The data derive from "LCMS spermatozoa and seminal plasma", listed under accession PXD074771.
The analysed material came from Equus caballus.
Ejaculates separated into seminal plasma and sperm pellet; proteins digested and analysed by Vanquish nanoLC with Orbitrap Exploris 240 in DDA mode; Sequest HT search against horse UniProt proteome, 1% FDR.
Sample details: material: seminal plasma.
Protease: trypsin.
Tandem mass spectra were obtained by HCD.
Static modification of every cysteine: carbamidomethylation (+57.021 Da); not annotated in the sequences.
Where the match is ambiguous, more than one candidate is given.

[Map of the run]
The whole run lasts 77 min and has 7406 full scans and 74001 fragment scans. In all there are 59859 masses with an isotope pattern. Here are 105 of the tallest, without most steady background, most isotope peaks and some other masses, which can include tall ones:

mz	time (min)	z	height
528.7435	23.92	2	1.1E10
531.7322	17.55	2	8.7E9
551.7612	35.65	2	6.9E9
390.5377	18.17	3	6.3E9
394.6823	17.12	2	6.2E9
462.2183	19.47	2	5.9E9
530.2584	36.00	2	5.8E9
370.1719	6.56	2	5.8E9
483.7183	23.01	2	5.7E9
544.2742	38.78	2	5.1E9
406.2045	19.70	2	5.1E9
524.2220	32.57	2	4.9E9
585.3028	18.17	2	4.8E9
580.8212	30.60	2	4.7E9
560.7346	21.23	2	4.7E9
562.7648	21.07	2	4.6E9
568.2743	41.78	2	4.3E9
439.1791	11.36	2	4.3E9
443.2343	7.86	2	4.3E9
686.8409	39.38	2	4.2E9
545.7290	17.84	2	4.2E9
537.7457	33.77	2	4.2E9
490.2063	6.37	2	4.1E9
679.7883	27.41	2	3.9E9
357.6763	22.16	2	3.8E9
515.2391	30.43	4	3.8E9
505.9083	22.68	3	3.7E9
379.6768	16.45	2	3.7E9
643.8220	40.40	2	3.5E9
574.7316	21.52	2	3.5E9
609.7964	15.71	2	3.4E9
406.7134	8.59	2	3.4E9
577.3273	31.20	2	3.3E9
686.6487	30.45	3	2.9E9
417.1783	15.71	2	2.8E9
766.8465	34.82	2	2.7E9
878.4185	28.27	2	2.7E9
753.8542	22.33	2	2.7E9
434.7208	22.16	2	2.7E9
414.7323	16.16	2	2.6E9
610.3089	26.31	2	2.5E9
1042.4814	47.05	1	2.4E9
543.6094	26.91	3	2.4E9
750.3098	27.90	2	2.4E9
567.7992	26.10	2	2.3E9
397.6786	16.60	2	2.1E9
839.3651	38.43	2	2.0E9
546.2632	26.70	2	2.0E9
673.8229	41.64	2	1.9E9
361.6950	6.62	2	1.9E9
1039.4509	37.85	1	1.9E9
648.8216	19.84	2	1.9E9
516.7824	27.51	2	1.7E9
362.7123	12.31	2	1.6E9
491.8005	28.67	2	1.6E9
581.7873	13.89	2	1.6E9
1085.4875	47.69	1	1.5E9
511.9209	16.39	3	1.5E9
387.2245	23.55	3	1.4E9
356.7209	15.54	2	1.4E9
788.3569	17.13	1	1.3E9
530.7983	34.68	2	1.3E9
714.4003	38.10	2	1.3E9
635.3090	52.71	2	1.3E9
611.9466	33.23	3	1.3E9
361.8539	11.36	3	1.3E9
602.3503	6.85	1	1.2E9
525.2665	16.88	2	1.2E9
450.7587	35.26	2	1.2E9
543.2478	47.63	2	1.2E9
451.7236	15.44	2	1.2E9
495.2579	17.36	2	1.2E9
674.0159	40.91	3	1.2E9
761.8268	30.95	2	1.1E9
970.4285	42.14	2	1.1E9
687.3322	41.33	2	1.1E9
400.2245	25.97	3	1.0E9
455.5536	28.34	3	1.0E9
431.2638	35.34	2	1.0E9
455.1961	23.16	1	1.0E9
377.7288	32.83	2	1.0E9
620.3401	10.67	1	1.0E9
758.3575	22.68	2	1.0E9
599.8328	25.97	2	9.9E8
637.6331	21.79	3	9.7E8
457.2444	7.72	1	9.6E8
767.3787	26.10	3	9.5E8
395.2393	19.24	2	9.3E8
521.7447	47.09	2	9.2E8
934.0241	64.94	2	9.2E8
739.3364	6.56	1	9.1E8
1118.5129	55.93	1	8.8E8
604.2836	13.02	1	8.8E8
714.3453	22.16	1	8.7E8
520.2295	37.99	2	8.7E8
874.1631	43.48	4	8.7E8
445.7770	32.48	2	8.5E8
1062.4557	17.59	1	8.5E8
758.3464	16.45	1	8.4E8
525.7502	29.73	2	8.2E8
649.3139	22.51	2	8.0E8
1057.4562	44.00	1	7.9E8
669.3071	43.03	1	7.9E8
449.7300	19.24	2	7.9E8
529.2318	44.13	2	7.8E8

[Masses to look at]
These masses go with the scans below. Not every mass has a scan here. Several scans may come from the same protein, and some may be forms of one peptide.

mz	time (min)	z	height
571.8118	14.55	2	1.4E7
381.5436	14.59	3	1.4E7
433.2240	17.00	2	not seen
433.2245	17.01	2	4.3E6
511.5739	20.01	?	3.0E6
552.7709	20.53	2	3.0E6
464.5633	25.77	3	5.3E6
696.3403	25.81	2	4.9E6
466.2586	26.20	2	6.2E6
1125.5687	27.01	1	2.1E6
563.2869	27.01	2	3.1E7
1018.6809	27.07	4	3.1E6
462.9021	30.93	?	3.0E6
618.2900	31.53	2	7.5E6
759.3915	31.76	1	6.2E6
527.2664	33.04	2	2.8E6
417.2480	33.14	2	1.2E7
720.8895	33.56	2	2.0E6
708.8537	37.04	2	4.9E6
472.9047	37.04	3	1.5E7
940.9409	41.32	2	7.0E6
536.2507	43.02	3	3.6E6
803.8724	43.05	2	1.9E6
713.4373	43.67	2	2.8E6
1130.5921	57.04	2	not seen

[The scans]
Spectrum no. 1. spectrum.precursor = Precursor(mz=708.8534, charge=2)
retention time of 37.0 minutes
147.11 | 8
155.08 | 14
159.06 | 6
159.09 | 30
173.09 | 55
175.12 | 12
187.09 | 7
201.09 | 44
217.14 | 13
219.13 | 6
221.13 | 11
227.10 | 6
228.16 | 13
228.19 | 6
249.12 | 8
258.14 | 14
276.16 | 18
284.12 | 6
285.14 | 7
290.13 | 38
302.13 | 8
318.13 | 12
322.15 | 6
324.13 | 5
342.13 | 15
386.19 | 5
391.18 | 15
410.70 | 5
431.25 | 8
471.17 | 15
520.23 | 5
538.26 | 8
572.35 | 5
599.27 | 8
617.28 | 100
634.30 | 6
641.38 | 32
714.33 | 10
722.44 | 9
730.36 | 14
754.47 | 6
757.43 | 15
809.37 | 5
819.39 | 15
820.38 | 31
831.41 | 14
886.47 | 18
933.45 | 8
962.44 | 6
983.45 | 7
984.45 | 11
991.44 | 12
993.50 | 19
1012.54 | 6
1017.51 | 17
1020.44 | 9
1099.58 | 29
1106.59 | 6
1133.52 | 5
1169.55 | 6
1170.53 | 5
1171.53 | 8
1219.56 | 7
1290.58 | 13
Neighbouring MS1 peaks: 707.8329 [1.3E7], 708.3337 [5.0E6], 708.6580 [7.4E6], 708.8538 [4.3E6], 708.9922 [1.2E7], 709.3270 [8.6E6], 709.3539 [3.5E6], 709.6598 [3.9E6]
Possible sequences:
#1 MWSEEIPLHFK | confident
Source protein: Matrix metallopeptidase 7 (MMP7, A0A9L0T9Q1)
Identified fragments: 147.11 is y1; 431.25 is y3; 641.38 is y5; 754.47 is y6; 1012.54 is y8; 1099.58 is y9; 318.13 is b2; 290.13 is a2; 159.09 is W immonium
Further peaks fit a co-eluting peptide: AETFTFHADICTLPEDEK (3+), giving 201.09 is b2; 276.16 is y2; 302.13 is b3; 391.18 is y3; 520.23 is y4; 617.28 is y5; 730.36 is y6; 831.41 is y7; 991.44 is y8; 1020.44 is b9; 1133.52 is b10; 1219.56 is y10; 1290.58 is y11

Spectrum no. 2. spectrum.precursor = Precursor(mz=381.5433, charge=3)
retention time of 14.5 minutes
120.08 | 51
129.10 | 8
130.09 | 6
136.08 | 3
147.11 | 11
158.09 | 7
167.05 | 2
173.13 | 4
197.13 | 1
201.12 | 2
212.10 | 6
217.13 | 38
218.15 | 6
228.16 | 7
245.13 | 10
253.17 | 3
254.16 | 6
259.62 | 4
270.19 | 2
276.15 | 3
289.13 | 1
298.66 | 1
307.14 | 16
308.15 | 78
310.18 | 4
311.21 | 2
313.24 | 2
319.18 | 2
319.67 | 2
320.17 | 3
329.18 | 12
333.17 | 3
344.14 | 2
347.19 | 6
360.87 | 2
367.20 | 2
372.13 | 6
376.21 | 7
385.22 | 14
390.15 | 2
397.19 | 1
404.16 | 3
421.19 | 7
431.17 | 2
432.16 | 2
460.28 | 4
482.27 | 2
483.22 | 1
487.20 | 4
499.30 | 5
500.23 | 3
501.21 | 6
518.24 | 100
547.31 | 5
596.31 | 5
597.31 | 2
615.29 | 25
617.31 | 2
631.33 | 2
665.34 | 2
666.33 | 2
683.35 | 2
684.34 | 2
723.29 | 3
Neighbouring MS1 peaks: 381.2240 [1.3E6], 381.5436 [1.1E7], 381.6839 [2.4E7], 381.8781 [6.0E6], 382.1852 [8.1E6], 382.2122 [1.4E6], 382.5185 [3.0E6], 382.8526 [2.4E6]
Possible sequences:
#1 IRDPNSLEAK | confident
Source protein: Matrix metallopeptidase 7 (MMP7, A0A9L0T9Q1)
Identified fragments: 147.11 is y1; 218.15 is y2; 347.19 is y3; 460.28 is y4; 547.31 is y5; 270.19 is b2; 385.22 is b3; 482.27 is b4; 596.31 is b5; 298.66 is b5^2; 683.35 is b6; 129.10 is y1-18; 130.09 is y1-17; 201.12 is y2-17; 329.18 is y3-18; 253.17 is b2-17; 665.34 is b6-18; 333.17 is b6-18^2

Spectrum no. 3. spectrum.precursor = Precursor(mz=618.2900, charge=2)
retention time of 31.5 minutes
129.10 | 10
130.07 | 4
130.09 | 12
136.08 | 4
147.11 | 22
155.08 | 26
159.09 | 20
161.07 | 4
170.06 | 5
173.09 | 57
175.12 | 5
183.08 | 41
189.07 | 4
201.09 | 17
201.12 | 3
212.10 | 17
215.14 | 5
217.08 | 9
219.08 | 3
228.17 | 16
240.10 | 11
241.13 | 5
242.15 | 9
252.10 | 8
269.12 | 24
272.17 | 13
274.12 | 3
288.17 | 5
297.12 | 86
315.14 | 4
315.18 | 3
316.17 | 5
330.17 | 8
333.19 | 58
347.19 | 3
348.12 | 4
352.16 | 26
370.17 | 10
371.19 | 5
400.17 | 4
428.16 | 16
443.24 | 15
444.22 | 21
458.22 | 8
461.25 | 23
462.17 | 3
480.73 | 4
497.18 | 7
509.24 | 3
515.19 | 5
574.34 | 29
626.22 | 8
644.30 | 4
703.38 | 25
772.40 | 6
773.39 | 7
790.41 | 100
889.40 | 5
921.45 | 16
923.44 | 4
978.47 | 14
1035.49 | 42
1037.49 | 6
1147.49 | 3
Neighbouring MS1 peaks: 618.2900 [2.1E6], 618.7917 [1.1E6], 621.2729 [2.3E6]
Possible sequences:
#1 EAGGMSELQWK | confident
Source protein: Matrix metallopeptidase 7 (MMP7, A0A9L0T9Q1)
Identified fragments: 147.11 is y1; 333.19 is y2; 461.25 is y3; 574.34 is y4; 703.38 is y5; 790.41 is y6; 921.45 is y7; 978.47 is y8; 1035.49 is y9; 201.09 is b2; 129.10 is y1-18; 130.09 is y1-17; 315.18 is y2-18; 316.17 is y2-17; 443.24 is y3-18; 444.22 is y3-17; 772.40 is y6-18; 773.39 is y6-17; 480.73 is y8-18^2; 509.24 is y9-18^2; 183.08 is b2-18; 240.10 is b3-18; 297.12 is b4-18; 428.16 is b5-18; 515.19 is b6-18; 173.09 is a2; 161.07 is int(GM-28); 189.07 is int(GM); 217.08 is int(SE); 219.08 is int(MS); 242.15 is int(LQ); 330.17 is int(SEL); 348.12 is int(MSE); 371.19 is int(ELQ); 458.22 is int(SELQ); 159.09 is W immonium

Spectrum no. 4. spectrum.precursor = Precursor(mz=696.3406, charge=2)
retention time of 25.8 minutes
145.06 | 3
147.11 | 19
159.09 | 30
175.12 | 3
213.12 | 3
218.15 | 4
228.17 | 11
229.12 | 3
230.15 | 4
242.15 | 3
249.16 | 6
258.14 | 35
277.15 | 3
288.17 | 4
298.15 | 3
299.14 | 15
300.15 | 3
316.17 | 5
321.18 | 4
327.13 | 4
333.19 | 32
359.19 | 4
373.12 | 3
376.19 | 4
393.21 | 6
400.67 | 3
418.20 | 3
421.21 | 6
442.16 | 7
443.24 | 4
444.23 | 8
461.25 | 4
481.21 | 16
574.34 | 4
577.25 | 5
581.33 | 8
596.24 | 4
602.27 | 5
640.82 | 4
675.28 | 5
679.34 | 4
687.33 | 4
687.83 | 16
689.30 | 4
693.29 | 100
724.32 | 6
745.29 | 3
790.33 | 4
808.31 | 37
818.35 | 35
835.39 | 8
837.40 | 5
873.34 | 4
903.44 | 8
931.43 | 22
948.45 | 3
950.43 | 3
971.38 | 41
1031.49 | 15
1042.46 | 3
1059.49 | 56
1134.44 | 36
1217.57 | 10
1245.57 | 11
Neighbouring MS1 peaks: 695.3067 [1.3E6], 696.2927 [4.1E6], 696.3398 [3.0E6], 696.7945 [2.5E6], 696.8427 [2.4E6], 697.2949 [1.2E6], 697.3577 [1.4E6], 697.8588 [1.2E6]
Relative to scan 3, the neutral mass is about 156.10 Da heavier. Recurring here: scan 3's y1, y2 and y3.
Possible sequences:
#1 REAGGMSELQWK | confident
Source protein: Matrix metallopeptidase 7 (MMP7, A0A9L0T9Q1)
Identified fragments: 147.11 is y1; 333.19 is y2; 461.25 is y3; 602.27 is b6; 689.30 is b7; 818.35 is b8; 931.43 is b9; 1059.49 is b10; 1245.57 is b11; 316.17 is y2-17; 443.24 is y3-18; 444.23 is y3-17; 903.44 is y7-18; 400.67 is b8-18^2; 1042.46 is b10-17; 1031.49 is a10; 1217.57 is a11; 687.33 is p-18^2; 687.83 is p-17^2; 159.09 is W immonium

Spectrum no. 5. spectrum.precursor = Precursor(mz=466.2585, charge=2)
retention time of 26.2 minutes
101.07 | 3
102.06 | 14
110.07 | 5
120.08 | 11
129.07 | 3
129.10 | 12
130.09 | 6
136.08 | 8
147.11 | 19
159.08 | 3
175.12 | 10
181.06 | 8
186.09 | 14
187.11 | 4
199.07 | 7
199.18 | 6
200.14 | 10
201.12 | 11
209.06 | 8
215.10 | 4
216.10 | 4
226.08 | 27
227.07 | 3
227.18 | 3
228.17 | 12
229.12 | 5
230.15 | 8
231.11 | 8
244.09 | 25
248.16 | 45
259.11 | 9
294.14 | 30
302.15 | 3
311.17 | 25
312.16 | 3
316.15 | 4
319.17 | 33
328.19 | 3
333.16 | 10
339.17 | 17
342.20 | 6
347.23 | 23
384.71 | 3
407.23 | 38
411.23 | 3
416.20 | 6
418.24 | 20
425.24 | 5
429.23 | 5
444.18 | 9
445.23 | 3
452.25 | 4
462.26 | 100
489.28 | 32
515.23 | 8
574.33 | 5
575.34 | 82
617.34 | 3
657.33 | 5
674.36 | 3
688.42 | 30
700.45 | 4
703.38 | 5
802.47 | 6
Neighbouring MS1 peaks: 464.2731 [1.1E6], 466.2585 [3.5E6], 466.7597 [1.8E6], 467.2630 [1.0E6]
Possible sequences:
#1 ENIIDVTK | confident
Source protein: Lipocalin/cytosolic fatty-acid binding domain-containing protein (LOC100056127, A0A3Q2HUS7)
Identified fragments: 147.11 is y1; 248.16 is y2; 347.23 is y3; 462.26 is y4; 575.34 is y5; 688.42 is y6; 802.47 is y7; 244.09 is b2; 129.10 is y1-18; 130.09 is y1-17; 230.15 is y2-18; 445.23 is y4-17; 226.08 is b2-18; 227.07 is b2-17; 339.17 is b3-18; 452.25 is b4-18; 102.06 is a1; 216.10 is a2; 187.11 is int(DV-28); 199.18 is int(II-28); 201.12 is int(VT); 215.10 is int(DV); 227.18 is int(II); 229.12 is int(ID); 316.15 is int(DVT); 328.19 is int(IDV); 342.20 is int(IID); 429.23 is int(IDVT)

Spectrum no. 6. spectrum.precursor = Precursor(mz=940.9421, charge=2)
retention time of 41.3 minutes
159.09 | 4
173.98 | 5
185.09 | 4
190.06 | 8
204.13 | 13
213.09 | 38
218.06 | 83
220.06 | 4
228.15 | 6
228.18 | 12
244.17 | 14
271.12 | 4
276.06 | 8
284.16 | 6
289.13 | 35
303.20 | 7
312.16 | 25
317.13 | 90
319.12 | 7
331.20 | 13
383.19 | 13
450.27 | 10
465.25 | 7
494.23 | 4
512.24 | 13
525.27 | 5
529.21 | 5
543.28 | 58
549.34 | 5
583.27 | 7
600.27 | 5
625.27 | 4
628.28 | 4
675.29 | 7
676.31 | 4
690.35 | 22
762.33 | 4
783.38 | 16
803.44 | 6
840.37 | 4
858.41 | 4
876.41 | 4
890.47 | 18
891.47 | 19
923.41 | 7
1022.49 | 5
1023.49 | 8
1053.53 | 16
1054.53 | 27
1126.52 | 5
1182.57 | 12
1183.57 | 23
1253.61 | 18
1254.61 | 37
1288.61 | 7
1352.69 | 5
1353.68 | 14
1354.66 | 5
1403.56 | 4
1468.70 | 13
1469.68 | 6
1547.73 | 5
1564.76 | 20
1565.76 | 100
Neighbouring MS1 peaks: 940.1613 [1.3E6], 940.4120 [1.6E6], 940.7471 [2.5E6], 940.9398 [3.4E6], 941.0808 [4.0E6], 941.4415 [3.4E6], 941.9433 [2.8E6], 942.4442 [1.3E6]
Possible sequences:
#1 CGVPDVAEYSLFPDSPK | confident
Source protein: Matrix metallopeptidase 7 (MMP7, A0A9L0T9Q1)
Identified fragments: 244.17 is y2; 331.20 is y3; 543.28 is y5; 690.35 is y6; 890.47 is y8; 1053.53 is y9; 1182.57 is y10; 1253.61 is y11; 1352.69 is y12; 1564.76 is y14; 218.06 is b2; 317.13 is b3; 529.21 is b5; 628.28 is b6; 525.27 is y5-18; 583.27 is y10-17^2; 1547.73 is y14-17; 190.06 is a2; 289.13 is a3; 185.09 is int(SP); 213.09 is int(PD); 312.16 is int(VPD); 383.19 is int(PDVA); 512.24 is int(PDVAE); 891.47 is y8 M+1

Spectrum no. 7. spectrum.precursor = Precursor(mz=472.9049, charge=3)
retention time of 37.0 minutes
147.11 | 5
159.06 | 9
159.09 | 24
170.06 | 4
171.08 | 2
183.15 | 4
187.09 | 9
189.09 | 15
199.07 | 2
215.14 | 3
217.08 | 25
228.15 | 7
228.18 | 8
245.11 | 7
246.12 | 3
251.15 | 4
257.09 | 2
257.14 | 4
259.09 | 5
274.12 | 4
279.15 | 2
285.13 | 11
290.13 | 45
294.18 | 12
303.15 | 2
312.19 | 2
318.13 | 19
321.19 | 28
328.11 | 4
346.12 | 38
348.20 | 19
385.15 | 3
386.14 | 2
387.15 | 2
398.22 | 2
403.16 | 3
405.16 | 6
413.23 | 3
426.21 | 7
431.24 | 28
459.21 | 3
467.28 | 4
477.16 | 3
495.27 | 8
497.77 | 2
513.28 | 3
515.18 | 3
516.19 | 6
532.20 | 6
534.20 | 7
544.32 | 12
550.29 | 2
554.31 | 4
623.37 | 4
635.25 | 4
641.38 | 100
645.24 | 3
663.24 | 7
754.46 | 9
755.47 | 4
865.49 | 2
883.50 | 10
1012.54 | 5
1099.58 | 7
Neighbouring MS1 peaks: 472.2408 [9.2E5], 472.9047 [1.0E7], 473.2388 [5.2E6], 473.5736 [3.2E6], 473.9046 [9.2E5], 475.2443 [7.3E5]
The same neutral mass as scan 1, in a different charge state and at about the same time. The peaks in common include that scan's b2, y1, y3, y5, y6, y8 and y9.
Possible sequences:
#1 MWSEEIPLHFK | confident
Source protein: Matrix metallopeptidase 7 (MMP7, A0A9L0T9Q1)
Identified fragments: 147.11 is y1; 294.18 is y2; 431.24 is y3; 544.32 is y4; 641.38 is y5; 321.19 is y5^2; 754.46 is y6; 883.50 is y7; 1012.54 is y8; 1099.58 is y9; 550.29 is y9^2; 318.13 is b2; 405.16 is b3; 534.20 is b4; 663.24 is b5; 413.23 is y3-18; 865.49 is y7-18; 497.77 is y8-18^2; 387.15 is b3-18; 516.19 is b4-18; 645.24 is b5-18; 290.13 is a2; 635.25 is a5; 189.09 is int(SE-28); 199.07 is int(SE-18); 217.08 is int(SE); 246.12 is int(WS-28); 251.15 is int(LH); 257.14 is int(HF-28); 259.09 is int(EE); 274.12 is int(WS); 285.13 is int(HF); 328.11 is int(SEE-18); 346.12 is int(SEE); 348.20 is int(PLH); 385.15 is int(WSE-18); 398.22 is int(LHF); 403.16 is int(WSE); 459.21 is int(SEEI); 495.27 is int(PLHF); 532.20 is int(WSEE); 159.09 is W immonium

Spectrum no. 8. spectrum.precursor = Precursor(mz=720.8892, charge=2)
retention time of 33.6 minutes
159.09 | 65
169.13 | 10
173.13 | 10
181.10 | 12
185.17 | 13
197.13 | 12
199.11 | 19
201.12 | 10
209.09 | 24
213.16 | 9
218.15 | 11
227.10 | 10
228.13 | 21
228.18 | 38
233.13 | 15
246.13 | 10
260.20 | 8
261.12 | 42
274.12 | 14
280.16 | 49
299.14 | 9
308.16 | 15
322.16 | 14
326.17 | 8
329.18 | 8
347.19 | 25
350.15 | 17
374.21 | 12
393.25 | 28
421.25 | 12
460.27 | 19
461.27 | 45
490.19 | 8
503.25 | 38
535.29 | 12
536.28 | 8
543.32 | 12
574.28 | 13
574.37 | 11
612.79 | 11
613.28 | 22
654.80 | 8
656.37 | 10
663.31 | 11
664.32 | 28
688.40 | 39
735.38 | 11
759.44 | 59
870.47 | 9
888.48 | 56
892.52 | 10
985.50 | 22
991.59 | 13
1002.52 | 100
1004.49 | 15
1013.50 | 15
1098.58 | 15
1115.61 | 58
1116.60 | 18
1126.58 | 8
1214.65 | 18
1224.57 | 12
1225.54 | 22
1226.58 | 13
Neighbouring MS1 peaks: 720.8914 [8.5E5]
Possible sequences:
#1 EPVLNEANLSNLK | confident
Source protein: Proteasome activator complex subunit 1 (PSME1, A0A9L0SQJ4)
Identified fragments: 260.20 is y2; 461.27 is y4; 688.40 is y6; 759.44 is y7; 888.48 is y8; 1002.52 is y9; 1115.61 is y10; 656.37 is y12^2; 227.10 is b2; 326.17 is b3; 870.47 is y8-18; 985.50 is y9-17; 1098.58 is y10-17; 209.09 is b2-18; 308.16 is b3-18; 421.25 is b4-18; 535.29 is b5-18; 536.28 is b5-17; 664.32 is b6-18; 199.11 is a2; 169.13 is int(PV-28); 173.13 is int(LS-28); 185.17 is int(VL-28); 197.13 is int(PV); 201.12 is int(LS); 213.16 is int(VL); 228.13 is int(LN)

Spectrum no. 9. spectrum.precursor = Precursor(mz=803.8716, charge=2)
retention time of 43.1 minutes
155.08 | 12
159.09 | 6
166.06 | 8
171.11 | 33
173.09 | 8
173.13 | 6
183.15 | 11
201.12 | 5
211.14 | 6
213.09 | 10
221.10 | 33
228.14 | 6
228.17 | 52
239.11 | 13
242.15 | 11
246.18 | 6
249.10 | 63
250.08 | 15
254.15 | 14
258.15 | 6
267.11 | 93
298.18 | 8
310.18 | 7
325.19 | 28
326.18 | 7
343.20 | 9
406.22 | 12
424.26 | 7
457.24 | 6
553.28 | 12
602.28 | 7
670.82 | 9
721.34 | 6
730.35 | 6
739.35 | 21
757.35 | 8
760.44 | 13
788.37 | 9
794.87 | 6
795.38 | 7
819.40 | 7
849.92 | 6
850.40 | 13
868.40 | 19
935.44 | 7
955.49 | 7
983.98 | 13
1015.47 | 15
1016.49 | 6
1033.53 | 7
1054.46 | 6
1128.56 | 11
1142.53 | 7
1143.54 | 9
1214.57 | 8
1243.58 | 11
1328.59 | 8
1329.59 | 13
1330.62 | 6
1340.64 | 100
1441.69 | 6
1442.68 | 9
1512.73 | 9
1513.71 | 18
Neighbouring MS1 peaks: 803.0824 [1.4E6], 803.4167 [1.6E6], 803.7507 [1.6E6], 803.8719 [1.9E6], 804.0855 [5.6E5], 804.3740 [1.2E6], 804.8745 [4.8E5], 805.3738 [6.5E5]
Possible sequences:
#1 EHPDLFEWFCVK | confident
Source protein: protein disulfide-isomerase (CRELD2, H9H012)
Identified fragments: 246.18 is y2; 406.22 is y3; 553.28 is y4; 1015.47 is y7; 1128.56 is y8; 1243.58 is y9; 1340.64 is y10; 670.82 is y10^2; 267.11 is b2; 1054.46 is b8; 850.40 is y6-18; 730.35 is y11-18^2; 249.10 is b2-18; 721.34 is b6-18; 239.11 is a2; 794.87 is p-18^2; 213.09 is int(PD); 602.28 is int(PDLFE); 788.37 is int(PDLFEW); 159.09 is W immonium
Further peaks fit a co-eluting peptide: AVATVGPISVAIDAGHESFQFYK (3+), giving 171.11 is b2; 242.15 is b3; 310.18 is y2; 343.20 is b4; 457.24 is y3; 819.40 is y6; 1142.53 is y9; 1328.59 is y11

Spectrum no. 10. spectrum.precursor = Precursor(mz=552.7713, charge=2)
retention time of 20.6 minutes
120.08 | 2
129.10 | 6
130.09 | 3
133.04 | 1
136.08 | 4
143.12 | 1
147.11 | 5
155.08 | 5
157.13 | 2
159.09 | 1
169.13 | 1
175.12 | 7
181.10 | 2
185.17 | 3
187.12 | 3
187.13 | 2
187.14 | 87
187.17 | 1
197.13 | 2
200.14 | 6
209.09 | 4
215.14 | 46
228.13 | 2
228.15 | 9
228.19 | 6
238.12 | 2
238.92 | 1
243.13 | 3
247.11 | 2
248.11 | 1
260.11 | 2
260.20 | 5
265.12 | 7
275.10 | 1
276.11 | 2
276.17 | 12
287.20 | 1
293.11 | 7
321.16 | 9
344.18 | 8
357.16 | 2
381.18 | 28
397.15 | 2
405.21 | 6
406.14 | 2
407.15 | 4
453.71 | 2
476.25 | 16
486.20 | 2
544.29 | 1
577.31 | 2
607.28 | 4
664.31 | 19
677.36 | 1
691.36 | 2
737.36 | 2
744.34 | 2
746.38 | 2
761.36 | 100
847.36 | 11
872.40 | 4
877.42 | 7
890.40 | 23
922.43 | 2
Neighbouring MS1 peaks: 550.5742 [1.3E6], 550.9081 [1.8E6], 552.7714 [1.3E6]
Possible sequences:
#1 TLEPGMAETR | confident
Source protein: Solute carrier family 7 member 3 (SLC7A3, F6VJA1)
Identified fragments: 175.12 is y1; 276.17 is y2; 405.21 is y3; 476.25 is y4; 607.28 is y5; 664.31 is y6; 761.36 is y7; 381.18 is y7^2; 890.40 is y8; 215.14 is b2; 344.18 is b3; 744.34 is y7-17; 872.40 is y8-18; 197.13 is b2-18; 187.14 is a2; 155.08 is int(PG); 243.13 is int(LE); 260.11 is int(GMA); 486.20 is int(PGMAE)

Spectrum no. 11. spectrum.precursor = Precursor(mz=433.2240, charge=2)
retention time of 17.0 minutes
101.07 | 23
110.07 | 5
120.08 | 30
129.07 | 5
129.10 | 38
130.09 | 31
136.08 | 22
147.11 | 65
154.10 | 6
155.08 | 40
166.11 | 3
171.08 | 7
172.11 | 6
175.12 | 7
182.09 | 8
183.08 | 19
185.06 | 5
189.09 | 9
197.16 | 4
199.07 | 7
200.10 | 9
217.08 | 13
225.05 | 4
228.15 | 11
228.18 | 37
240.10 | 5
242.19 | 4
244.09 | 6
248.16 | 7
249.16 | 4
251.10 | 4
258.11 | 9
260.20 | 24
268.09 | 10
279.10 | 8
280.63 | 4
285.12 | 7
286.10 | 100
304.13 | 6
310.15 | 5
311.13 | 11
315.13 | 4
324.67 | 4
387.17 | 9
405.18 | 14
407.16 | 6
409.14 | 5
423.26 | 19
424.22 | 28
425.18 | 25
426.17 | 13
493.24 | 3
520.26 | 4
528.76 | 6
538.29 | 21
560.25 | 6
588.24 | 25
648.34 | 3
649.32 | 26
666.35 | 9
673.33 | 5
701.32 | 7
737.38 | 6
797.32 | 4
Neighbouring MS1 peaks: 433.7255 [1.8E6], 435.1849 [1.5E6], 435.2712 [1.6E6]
Possible sequences:
#1 QAQDYLK | confident
Source protein: Matrix metallopeptidase 7 (MMP7, A0A9L0T9Q1)
Identified fragments: 147.11 is y1; 260.20 is y2; 423.26 is y3; 538.29 is y4; 666.35 is y5; 737.38 is y6; 200.10 is b2; 129.10 is y1-18; 130.09 is y1-17; 242.19 is y2-18; 648.34 is y5-18; 649.32 is y5-17; 324.67 is y5-18^2; 182.09 is b2-18; 183.08 is b2-17; 310.15 is b3-18; 311.13 is b3-17; 425.18 is b4-18; 426.17 is b4-17; 588.24 is b5-18; 101.07 is a1; 172.11 is a2; 424.22 is p-18^2; 244.09 is int(QD); 251.10 is int(DY-28); 279.10 is int(DY); 315.13 is int(AQD); 407.16 is int(QDY); 136.08 is Y immonium

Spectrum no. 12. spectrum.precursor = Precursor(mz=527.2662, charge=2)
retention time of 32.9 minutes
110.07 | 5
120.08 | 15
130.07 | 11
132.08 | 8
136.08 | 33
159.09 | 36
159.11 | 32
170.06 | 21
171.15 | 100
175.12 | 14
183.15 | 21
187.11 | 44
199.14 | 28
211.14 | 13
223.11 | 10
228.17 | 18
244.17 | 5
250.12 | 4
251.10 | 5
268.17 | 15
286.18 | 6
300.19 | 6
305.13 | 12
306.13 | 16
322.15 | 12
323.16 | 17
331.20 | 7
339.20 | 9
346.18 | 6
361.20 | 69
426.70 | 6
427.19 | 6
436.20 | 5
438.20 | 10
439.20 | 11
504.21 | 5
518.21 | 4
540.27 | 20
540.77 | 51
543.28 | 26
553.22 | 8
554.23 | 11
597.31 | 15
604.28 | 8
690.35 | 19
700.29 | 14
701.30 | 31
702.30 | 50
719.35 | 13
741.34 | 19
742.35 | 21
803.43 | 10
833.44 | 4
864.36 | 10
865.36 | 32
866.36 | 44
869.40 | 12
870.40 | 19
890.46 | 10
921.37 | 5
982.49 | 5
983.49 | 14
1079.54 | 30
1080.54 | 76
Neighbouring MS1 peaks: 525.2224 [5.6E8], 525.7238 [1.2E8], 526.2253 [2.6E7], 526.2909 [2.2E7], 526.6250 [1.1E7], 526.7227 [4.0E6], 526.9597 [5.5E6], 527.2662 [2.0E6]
Compared with scan 6, this peptide measures about 827.35 Da lighter. Recurring here: that scan's y2, y3, y5, y6 and y8.
Possible sequences:
#1 YSLFPDSPK | fairly confident
Source protein: Matrix metallopeptidase 7 (MMP7, A0A9L0T9Q1)
Identified fragments: 244.17 is y2; 331.20 is y3; 543.28 is y5; 690.35 is y6; 803.43 is y7; 890.46 is y8; 346.18 is b3-18; 223.11 is a2; 120.08 is F immonium; 136.08 is Y immonium

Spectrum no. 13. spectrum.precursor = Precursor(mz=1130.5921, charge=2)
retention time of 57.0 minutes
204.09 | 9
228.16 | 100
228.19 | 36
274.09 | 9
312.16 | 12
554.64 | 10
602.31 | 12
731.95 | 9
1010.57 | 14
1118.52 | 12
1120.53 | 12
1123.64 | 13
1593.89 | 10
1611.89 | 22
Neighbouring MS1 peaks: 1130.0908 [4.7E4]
Possible sequences:
#1 LSEFGNPDYIIIYLVNFNK isolated at M+1 | tentative
Source protein: Lipocalin/cytosolic fatty-acid binding domain-containing protein (LOC100056127, A0A3Q2HUS7), if the peptide is right
Identified fragments: 1010.57 is y8; 1123.64 is y9; 1611.89 is y13; 1593.89 is y13-18; 312.16 is b3-18; 1118.52 is b10-18

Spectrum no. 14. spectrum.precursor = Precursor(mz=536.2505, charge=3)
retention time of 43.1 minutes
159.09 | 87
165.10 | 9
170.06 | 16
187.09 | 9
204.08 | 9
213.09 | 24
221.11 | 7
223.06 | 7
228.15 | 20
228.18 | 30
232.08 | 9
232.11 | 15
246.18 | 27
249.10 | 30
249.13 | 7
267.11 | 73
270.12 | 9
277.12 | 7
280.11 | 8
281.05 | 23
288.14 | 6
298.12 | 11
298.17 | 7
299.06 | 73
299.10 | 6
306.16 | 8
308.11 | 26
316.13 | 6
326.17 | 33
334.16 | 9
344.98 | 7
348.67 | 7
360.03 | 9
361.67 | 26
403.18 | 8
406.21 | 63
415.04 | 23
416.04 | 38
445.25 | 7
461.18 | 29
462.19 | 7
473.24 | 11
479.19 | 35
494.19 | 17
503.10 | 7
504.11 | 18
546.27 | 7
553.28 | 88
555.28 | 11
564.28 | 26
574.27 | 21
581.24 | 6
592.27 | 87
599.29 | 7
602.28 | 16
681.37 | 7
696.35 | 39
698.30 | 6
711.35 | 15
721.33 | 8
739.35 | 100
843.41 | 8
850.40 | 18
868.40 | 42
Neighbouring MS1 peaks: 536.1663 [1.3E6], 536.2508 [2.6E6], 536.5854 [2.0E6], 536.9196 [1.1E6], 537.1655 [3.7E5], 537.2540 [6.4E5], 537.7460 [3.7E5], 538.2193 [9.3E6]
Same neutral mass as scan 9, at another charge and at about the same time. Recurring here: that scan's b2, y2, y3 and y4.
Possible sequences:
#1 EHPDLFEWFCVK | confident
Source protein: protein disulfide-isomerase (CRELD2, H9H012)
Identified fragments: 246.18 is y2; 406.21 is y3; 553.28 is y4; 267.11 is b2; 479.19 is b4; 592.27 is b5; 361.67 is y5-17^2; 850.40 is y6-18; 249.10 is b2-18; 461.18 is b4-18; 574.27 is b5-18; 721.33 is b6-18; 564.28 is a5; 213.09 is int(PD); 249.13 is int(FE-28); 277.12 is int(FE); 280.11 is int(FC-28); 288.14 is int(EW-28); 298.12 is int(EW-18); 306.16 is int(WF-28); 308.11 is int(FC); 316.13 is int(EW); 326.17 is int(PDL); 334.16 is int(WF); 473.24 is int(PDLF); 494.19 is int(WFC); 602.28 is int(PDLFE); 159.09 is W immonium

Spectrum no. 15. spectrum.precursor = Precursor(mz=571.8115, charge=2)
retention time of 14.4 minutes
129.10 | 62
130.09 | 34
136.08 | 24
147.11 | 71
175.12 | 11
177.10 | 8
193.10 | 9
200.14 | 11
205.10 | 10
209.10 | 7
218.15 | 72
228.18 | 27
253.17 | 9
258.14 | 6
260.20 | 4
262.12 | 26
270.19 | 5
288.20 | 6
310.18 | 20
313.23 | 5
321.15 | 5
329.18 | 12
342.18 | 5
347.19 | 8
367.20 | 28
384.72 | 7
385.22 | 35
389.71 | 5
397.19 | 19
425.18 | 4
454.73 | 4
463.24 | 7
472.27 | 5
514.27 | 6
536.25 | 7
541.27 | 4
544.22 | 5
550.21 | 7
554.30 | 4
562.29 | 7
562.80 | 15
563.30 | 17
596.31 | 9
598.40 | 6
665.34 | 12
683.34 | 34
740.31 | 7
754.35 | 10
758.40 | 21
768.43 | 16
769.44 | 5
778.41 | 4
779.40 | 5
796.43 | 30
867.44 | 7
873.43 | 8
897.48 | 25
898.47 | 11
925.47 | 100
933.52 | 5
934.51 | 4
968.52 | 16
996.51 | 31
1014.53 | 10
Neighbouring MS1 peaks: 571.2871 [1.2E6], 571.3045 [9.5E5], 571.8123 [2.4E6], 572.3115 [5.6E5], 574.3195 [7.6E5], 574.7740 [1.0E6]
The same neutral mass as scan 2, at another charge and at about the same time. Recurring here: that scan's b2, b3, b5, b6, y1, y2 and y3.
Possible sequences:
#1 IRDPNSLEAK | confident
Source protein: Matrix metallopeptidase 7 (MMP7, A0A9L0T9Q1)
Identified fragments: 147.11 is y1; 218.15 is y2; 347.19 is y3; 758.40 is y7; 873.43 is y8; 270.19 is b2; 385.22 is b3; 596.31 is b5; 683.34 is b6; 342.18 is b6^2; 796.43 is b7; 925.47 is b8; 463.24 is b8^2; 996.51 is b9; 129.10 is y1-18; 130.09 is y1-17; 200.14 is y2-18; 329.18 is y3-18; 253.17 is b2-17; 665.34 is b6-18; 778.41 is b7-18; 779.40 is b7-17; 389.71 is b7-18^2; 454.73 is b8-17^2; 897.48 is a8; 968.52 is a9; 562.80 is p-18^2; 563.30 is p-17^2

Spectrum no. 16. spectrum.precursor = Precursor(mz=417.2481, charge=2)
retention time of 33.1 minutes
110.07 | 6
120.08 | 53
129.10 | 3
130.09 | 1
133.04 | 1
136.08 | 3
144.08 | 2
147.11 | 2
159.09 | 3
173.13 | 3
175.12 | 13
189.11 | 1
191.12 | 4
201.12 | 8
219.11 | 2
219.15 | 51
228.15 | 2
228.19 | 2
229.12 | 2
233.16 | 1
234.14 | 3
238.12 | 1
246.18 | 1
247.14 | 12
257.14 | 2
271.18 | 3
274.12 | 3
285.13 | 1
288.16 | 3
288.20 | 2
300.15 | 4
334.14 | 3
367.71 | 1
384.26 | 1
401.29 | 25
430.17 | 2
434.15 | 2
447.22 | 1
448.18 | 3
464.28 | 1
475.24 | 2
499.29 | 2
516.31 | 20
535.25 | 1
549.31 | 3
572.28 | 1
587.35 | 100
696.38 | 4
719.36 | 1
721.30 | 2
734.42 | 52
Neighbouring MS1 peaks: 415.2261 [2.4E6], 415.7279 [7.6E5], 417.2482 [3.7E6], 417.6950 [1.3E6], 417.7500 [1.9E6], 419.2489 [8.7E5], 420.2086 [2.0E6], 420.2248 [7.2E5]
Possible sequences:
#1 VFADLIR | confident
Source protein: Lipocalin/cytosolic fatty-acid binding domain-containing protein (LOC100056127, A0A3Q2HUS7)
Identified fragments: 175.12 is y1; 288.20 is y2; 401.29 is y3; 516.31 is y4; 587.35 is y5; 734.42 is y6; 367.71 is y6^2; 247.14 is b2; 271.18 is y2-17; 384.26 is y3-17; 499.29 is y4-17; 219.15 is a2; 191.12 is int(FA-28); 201.12 is int(DL-28); 219.11 is int(FA); 229.12 is int(DL); 334.14 is int(FAD); 447.22 is int(FADL); 120.08 is F immonium

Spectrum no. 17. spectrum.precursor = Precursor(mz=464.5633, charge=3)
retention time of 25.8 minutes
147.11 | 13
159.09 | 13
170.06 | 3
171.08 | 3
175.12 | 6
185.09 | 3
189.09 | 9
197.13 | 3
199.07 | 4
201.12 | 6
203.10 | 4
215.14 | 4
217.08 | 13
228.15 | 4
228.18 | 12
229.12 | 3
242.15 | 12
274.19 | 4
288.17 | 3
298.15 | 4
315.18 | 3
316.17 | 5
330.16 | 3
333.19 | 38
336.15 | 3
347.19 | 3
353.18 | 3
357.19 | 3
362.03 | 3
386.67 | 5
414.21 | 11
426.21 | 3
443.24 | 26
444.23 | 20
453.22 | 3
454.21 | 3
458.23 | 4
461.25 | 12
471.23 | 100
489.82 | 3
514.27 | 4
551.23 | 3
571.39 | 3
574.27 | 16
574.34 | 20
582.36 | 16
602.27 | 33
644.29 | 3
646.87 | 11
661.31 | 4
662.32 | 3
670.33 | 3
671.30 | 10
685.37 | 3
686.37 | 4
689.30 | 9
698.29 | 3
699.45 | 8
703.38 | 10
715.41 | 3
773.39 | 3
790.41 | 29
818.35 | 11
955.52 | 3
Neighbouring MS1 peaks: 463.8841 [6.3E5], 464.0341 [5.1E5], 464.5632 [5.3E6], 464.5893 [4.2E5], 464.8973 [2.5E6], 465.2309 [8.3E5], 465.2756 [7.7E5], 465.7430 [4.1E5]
The same neutral mass as scan 4, at another charge and at about the same time. Shared peaks include scan 4's b6, b7, b8, y1, y2 and y3.
Possible sequences:
#1 REAGGMSELQWK | confident
Source protein: Matrix metallopeptidase 7 (MMP7, A0A9L0T9Q1)
Identified fragments: 147.11 is y1; 333.19 is y2; 461.25 is y3; 574.34 is y4; 703.38 is y5; 790.41 is y6; 357.19 is b3; 414.21 is b4; 471.23 is b5; 602.27 is b6; 689.30 is b7; 818.35 is b8; 315.18 is y2-18; 316.17 is y2-17; 443.24 is y3-18; 444.23 is y3-17; 685.37 is y5-18; 773.39 is y6-17; 453.22 is b5-18; 671.30 is b7-18; 336.15 is b7-18^2; 574.27 is a6; 661.31 is a7; 189.09 is int(SE-28); 199.07 is int(SE-18); 217.08 is int(SE); 242.15 is int(LQ); 330.16 is int(SEL); 458.23 is int(SELQ); 159.09 is W immonium

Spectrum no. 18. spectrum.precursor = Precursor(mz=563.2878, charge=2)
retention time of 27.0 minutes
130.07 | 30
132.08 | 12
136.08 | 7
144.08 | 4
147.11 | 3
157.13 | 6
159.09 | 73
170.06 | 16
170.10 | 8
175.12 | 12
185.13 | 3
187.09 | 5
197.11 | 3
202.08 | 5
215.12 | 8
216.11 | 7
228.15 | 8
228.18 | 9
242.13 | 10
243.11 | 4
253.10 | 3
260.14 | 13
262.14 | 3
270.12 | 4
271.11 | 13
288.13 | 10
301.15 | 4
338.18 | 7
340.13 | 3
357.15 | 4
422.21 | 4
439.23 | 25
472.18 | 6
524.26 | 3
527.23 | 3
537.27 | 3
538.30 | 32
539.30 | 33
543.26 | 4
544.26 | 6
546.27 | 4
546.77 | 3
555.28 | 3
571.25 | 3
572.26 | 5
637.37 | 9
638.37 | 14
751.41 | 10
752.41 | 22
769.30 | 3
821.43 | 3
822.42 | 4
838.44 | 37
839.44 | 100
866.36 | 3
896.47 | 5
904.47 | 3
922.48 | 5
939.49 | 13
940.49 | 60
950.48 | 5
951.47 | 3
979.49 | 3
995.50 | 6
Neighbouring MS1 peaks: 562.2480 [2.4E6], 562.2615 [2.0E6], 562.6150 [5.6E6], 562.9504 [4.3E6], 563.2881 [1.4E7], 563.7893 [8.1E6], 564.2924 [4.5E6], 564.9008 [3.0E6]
Possible sequences:
#1 WTSNVVTYR | confident
Source protein: Matrix metallopeptidase 7 (MMP7, A0A9L0T9Q1)
Identified fragments: 175.12 is y1; 338.18 is y2; 439.23 is y3; 538.30 is y4; 637.37 is y5; 751.41 is y6; 838.44 is y7; 939.49 is y8; 288.13 is b2; 422.21 is y3-17; 270.12 is b2-18; 357.15 is b3-18; 472.18 is b4-17; 571.25 is b5-17; 260.14 is a2; 301.15 is int(SNV); 136.08 is Y immonium; 159.09 is W immonium

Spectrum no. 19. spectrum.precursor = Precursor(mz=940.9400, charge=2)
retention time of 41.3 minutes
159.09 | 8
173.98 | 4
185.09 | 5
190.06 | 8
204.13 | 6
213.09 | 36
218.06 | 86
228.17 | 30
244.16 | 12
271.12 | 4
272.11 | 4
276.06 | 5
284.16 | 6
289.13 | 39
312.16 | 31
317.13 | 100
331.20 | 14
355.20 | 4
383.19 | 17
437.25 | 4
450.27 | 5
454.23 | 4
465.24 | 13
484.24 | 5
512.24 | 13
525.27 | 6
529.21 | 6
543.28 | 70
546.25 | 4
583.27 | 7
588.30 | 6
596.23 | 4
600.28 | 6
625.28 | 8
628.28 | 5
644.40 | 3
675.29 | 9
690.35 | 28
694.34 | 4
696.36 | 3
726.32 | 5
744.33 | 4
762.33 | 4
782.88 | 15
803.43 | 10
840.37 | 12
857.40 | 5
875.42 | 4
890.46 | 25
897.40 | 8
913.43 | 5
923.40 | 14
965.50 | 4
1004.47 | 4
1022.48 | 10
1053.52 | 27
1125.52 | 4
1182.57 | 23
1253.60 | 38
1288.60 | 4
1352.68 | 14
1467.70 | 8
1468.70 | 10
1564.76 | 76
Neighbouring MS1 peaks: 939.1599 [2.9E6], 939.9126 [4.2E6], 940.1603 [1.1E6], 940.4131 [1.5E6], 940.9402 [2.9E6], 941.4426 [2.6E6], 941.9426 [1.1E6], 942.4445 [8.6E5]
The same precursor as scan 6 and at about the same time. The peaks in common include scan 6's y5, y6, y8, y9, y10, y11, y12 and y14.
Possible sequences:
#1 CGVPDVAEYSLFPDSPK | confident
Source protein: Matrix metallopeptidase 7 (MMP7, A0A9L0T9Q1)
Identified fragments: 244.16 is y2; 331.20 is y3; 543.28 is y5; 690.35 is y6; 803.43 is y7; 890.46 is y8; 1053.52 is y9; 1182.57 is y10; 1253.60 is y11; 1352.68 is y12; 1467.70 is y13; 1564.76 is y14; 782.88 is y14^2; 218.06 is b2; 317.13 is b3; 529.21 is b5; 628.28 is b6; 525.27 is y5-18; 583.27 is y10-17^2; 190.06 is a2; 289.13 is a3; 600.28 is a6; 185.09 is int(SP); 213.09 is int(PD); 312.16 is int(VPD); 383.19 is int(PDVA); 512.24 is int(PDVAE); 675.29 is int(PDVAEY); 1468.70 is y13 M+1

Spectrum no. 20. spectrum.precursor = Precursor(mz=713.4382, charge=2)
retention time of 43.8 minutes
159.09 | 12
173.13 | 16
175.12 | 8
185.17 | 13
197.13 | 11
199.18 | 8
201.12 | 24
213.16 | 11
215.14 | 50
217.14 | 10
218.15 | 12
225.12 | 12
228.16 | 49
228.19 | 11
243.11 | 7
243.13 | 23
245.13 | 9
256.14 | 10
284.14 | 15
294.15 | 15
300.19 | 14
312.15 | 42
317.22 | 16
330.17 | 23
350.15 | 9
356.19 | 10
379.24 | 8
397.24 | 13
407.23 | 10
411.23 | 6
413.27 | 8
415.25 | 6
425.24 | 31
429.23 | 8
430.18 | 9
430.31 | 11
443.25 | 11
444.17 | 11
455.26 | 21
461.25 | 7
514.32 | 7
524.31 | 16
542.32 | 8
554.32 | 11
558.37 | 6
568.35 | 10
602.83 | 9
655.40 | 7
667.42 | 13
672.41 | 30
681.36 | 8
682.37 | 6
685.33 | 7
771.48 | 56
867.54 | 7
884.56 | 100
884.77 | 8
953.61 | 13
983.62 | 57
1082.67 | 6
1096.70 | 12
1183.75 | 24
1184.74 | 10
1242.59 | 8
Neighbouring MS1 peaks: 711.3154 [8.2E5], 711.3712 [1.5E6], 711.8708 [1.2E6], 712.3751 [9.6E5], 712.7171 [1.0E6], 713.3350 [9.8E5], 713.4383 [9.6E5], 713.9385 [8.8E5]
Possible sequences:
#1 ELSLVIVNQLVAK | confident
Source protein: Matrix metallopeptidase 7 (MMP7, A0A9L0T9Q1)
Identified fragments: 218.15 is y2; 317.22 is y3; 430.31 is y4; 558.37 is y5; 672.41 is y6; 771.48 is y7; 884.56 is y8; 983.62 is y9; 1096.70 is y10; 1183.75 is y11; 243.13 is b2; 330.17 is b3; 443.25 is b4; 542.32 is b5; 655.40 is b6; 201.12 is y2-17; 300.19 is y3-17; 413.27 is y4-17; 867.54 is y8-17; 225.12 is b2-18; 312.15 is b3-18; 425.24 is b4-18; 524.31 is b5-18; 215.14 is a2; 415.25 is a4; 514.32 is a5; 185.17 is int(LV-28); 213.16 is int(LV); 243.11 is int(NQ); 356.19 is int(NQL); 455.26 is int(IVNQ)

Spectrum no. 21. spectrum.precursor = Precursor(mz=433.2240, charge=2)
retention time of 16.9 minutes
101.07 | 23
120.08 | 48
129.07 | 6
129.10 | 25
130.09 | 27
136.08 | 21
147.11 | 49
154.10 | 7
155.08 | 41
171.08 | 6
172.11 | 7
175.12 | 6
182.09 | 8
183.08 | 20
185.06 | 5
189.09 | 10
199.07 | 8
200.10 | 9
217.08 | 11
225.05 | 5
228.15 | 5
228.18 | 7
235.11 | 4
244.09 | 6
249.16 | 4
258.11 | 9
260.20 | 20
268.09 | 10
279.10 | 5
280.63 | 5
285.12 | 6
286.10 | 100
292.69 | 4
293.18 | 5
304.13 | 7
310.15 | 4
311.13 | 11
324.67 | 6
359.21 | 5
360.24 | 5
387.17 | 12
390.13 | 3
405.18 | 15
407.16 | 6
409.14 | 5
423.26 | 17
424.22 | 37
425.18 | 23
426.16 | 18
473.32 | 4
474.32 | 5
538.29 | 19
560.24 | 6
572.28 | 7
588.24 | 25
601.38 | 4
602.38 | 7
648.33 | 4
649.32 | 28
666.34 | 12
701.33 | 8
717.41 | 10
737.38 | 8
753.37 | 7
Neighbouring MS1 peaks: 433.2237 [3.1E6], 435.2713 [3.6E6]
Same precursor as scan 11 and at about the same time. Recurring here: that scan's b2, y1, y2, y3, y4, y5 and y6.
Possible sequences:
#1 QAQDYLK | confident
Source protein: Matrix metallopeptidase 7 (MMP7, A0A9L0T9Q1)
Identified fragments: 147.11 is y1; 260.20 is y2; 423.26 is y3; 538.29 is y4; 666.34 is y5; 737.38 is y6; 200.10 is b2; 129.10 is y1-18; 130.09 is y1-17; 648.33 is y5-18; 649.32 is y5-17; 324.67 is y5-18^2; 182.09 is b2-18; 183.08 is b2-17; 310.15 is b3-18; 311.13 is b3-17; 425.18 is b4-18; 426.16 is b4-17; 588.24 is b5-18; 701.33 is b6-18; 101.07 is a1; 172.11 is a2; 424.22 is p-18^2; 244.09 is int(QD); 279.10 is int(DY); 407.16 is int(QDY); 136.08 is Y immonium

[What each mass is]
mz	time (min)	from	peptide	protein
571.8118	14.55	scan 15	IRDPNSLEAK	MMP7
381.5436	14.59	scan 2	IRDPNSLEAK	MMP7
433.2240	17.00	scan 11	QAQDYLK	MMP7
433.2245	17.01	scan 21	QAQDYLK	MMP7
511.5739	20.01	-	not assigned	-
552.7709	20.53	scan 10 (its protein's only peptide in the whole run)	TLEPGMAETR	SLC7A3 (rests on one peptide)
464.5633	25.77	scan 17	REAGGMSELQWK	MMP7
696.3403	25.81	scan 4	REAGGMSELQWK	MMP7
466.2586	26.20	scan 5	ENIIDVTK	Lipocalin/cytosolic fatty-acid binding domain-containing protein (A0A3Q2HUS7)
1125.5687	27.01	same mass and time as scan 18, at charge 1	WTSNVVTYR	MMP7
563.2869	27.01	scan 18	WTSNVVTYR	MMP7
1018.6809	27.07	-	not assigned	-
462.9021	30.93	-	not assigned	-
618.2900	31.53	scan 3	EAGGMSELQWK	MMP7
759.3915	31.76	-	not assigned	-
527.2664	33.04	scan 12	YSLFPDSPK	MMP7
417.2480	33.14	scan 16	VFADLIR	Lipocalin/cytosolic fatty-acid binding domain-containing protein (A0A3Q2HUS7)
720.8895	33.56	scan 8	EPVLNEANLSNLK	PSME1
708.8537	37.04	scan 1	MWSEEIPLHFK	MMP7
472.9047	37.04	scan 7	MWSEEIPLHFK	MMP7
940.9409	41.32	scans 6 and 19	CGVPDVAEYSLFPDSPK	MMP7
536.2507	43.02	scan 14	EHPDLFEWFCVK	CRELD2
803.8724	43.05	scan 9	EHPDLFEWFCVK	CRELD2
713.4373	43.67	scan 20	ELSLVIVNQLVAK	MMP7
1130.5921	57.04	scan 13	LSEFGNPDYIIIYLVNFNK isolated at M+1 (uncertain)	Lipocalin/cytosolic fatty-acid binding domain-containing protein (A0A3Q2HUS7), if the peptide is right

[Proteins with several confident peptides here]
- Scans 1, 2, 3, 4, 6, 7, 11, 12, 15, 17, 18, 19, 20 and 21: 9 peptides of Matrix metallopeptidase 7 (MMP7, A0A9L0T9Q1). These scans cover residues 22-40, 49-58, 87-112, 119-131 and 135-145 of its 267 residues.
- Scans 5 and 16: 2 peptides of Lipocalin/cytosolic fatty-acid binding domain-containing protein (LOC100056127, A0A3Q2HUS7). These scans cover residues 81-87 and 188-195 of its 202 residues. Scan 13 may belong here too.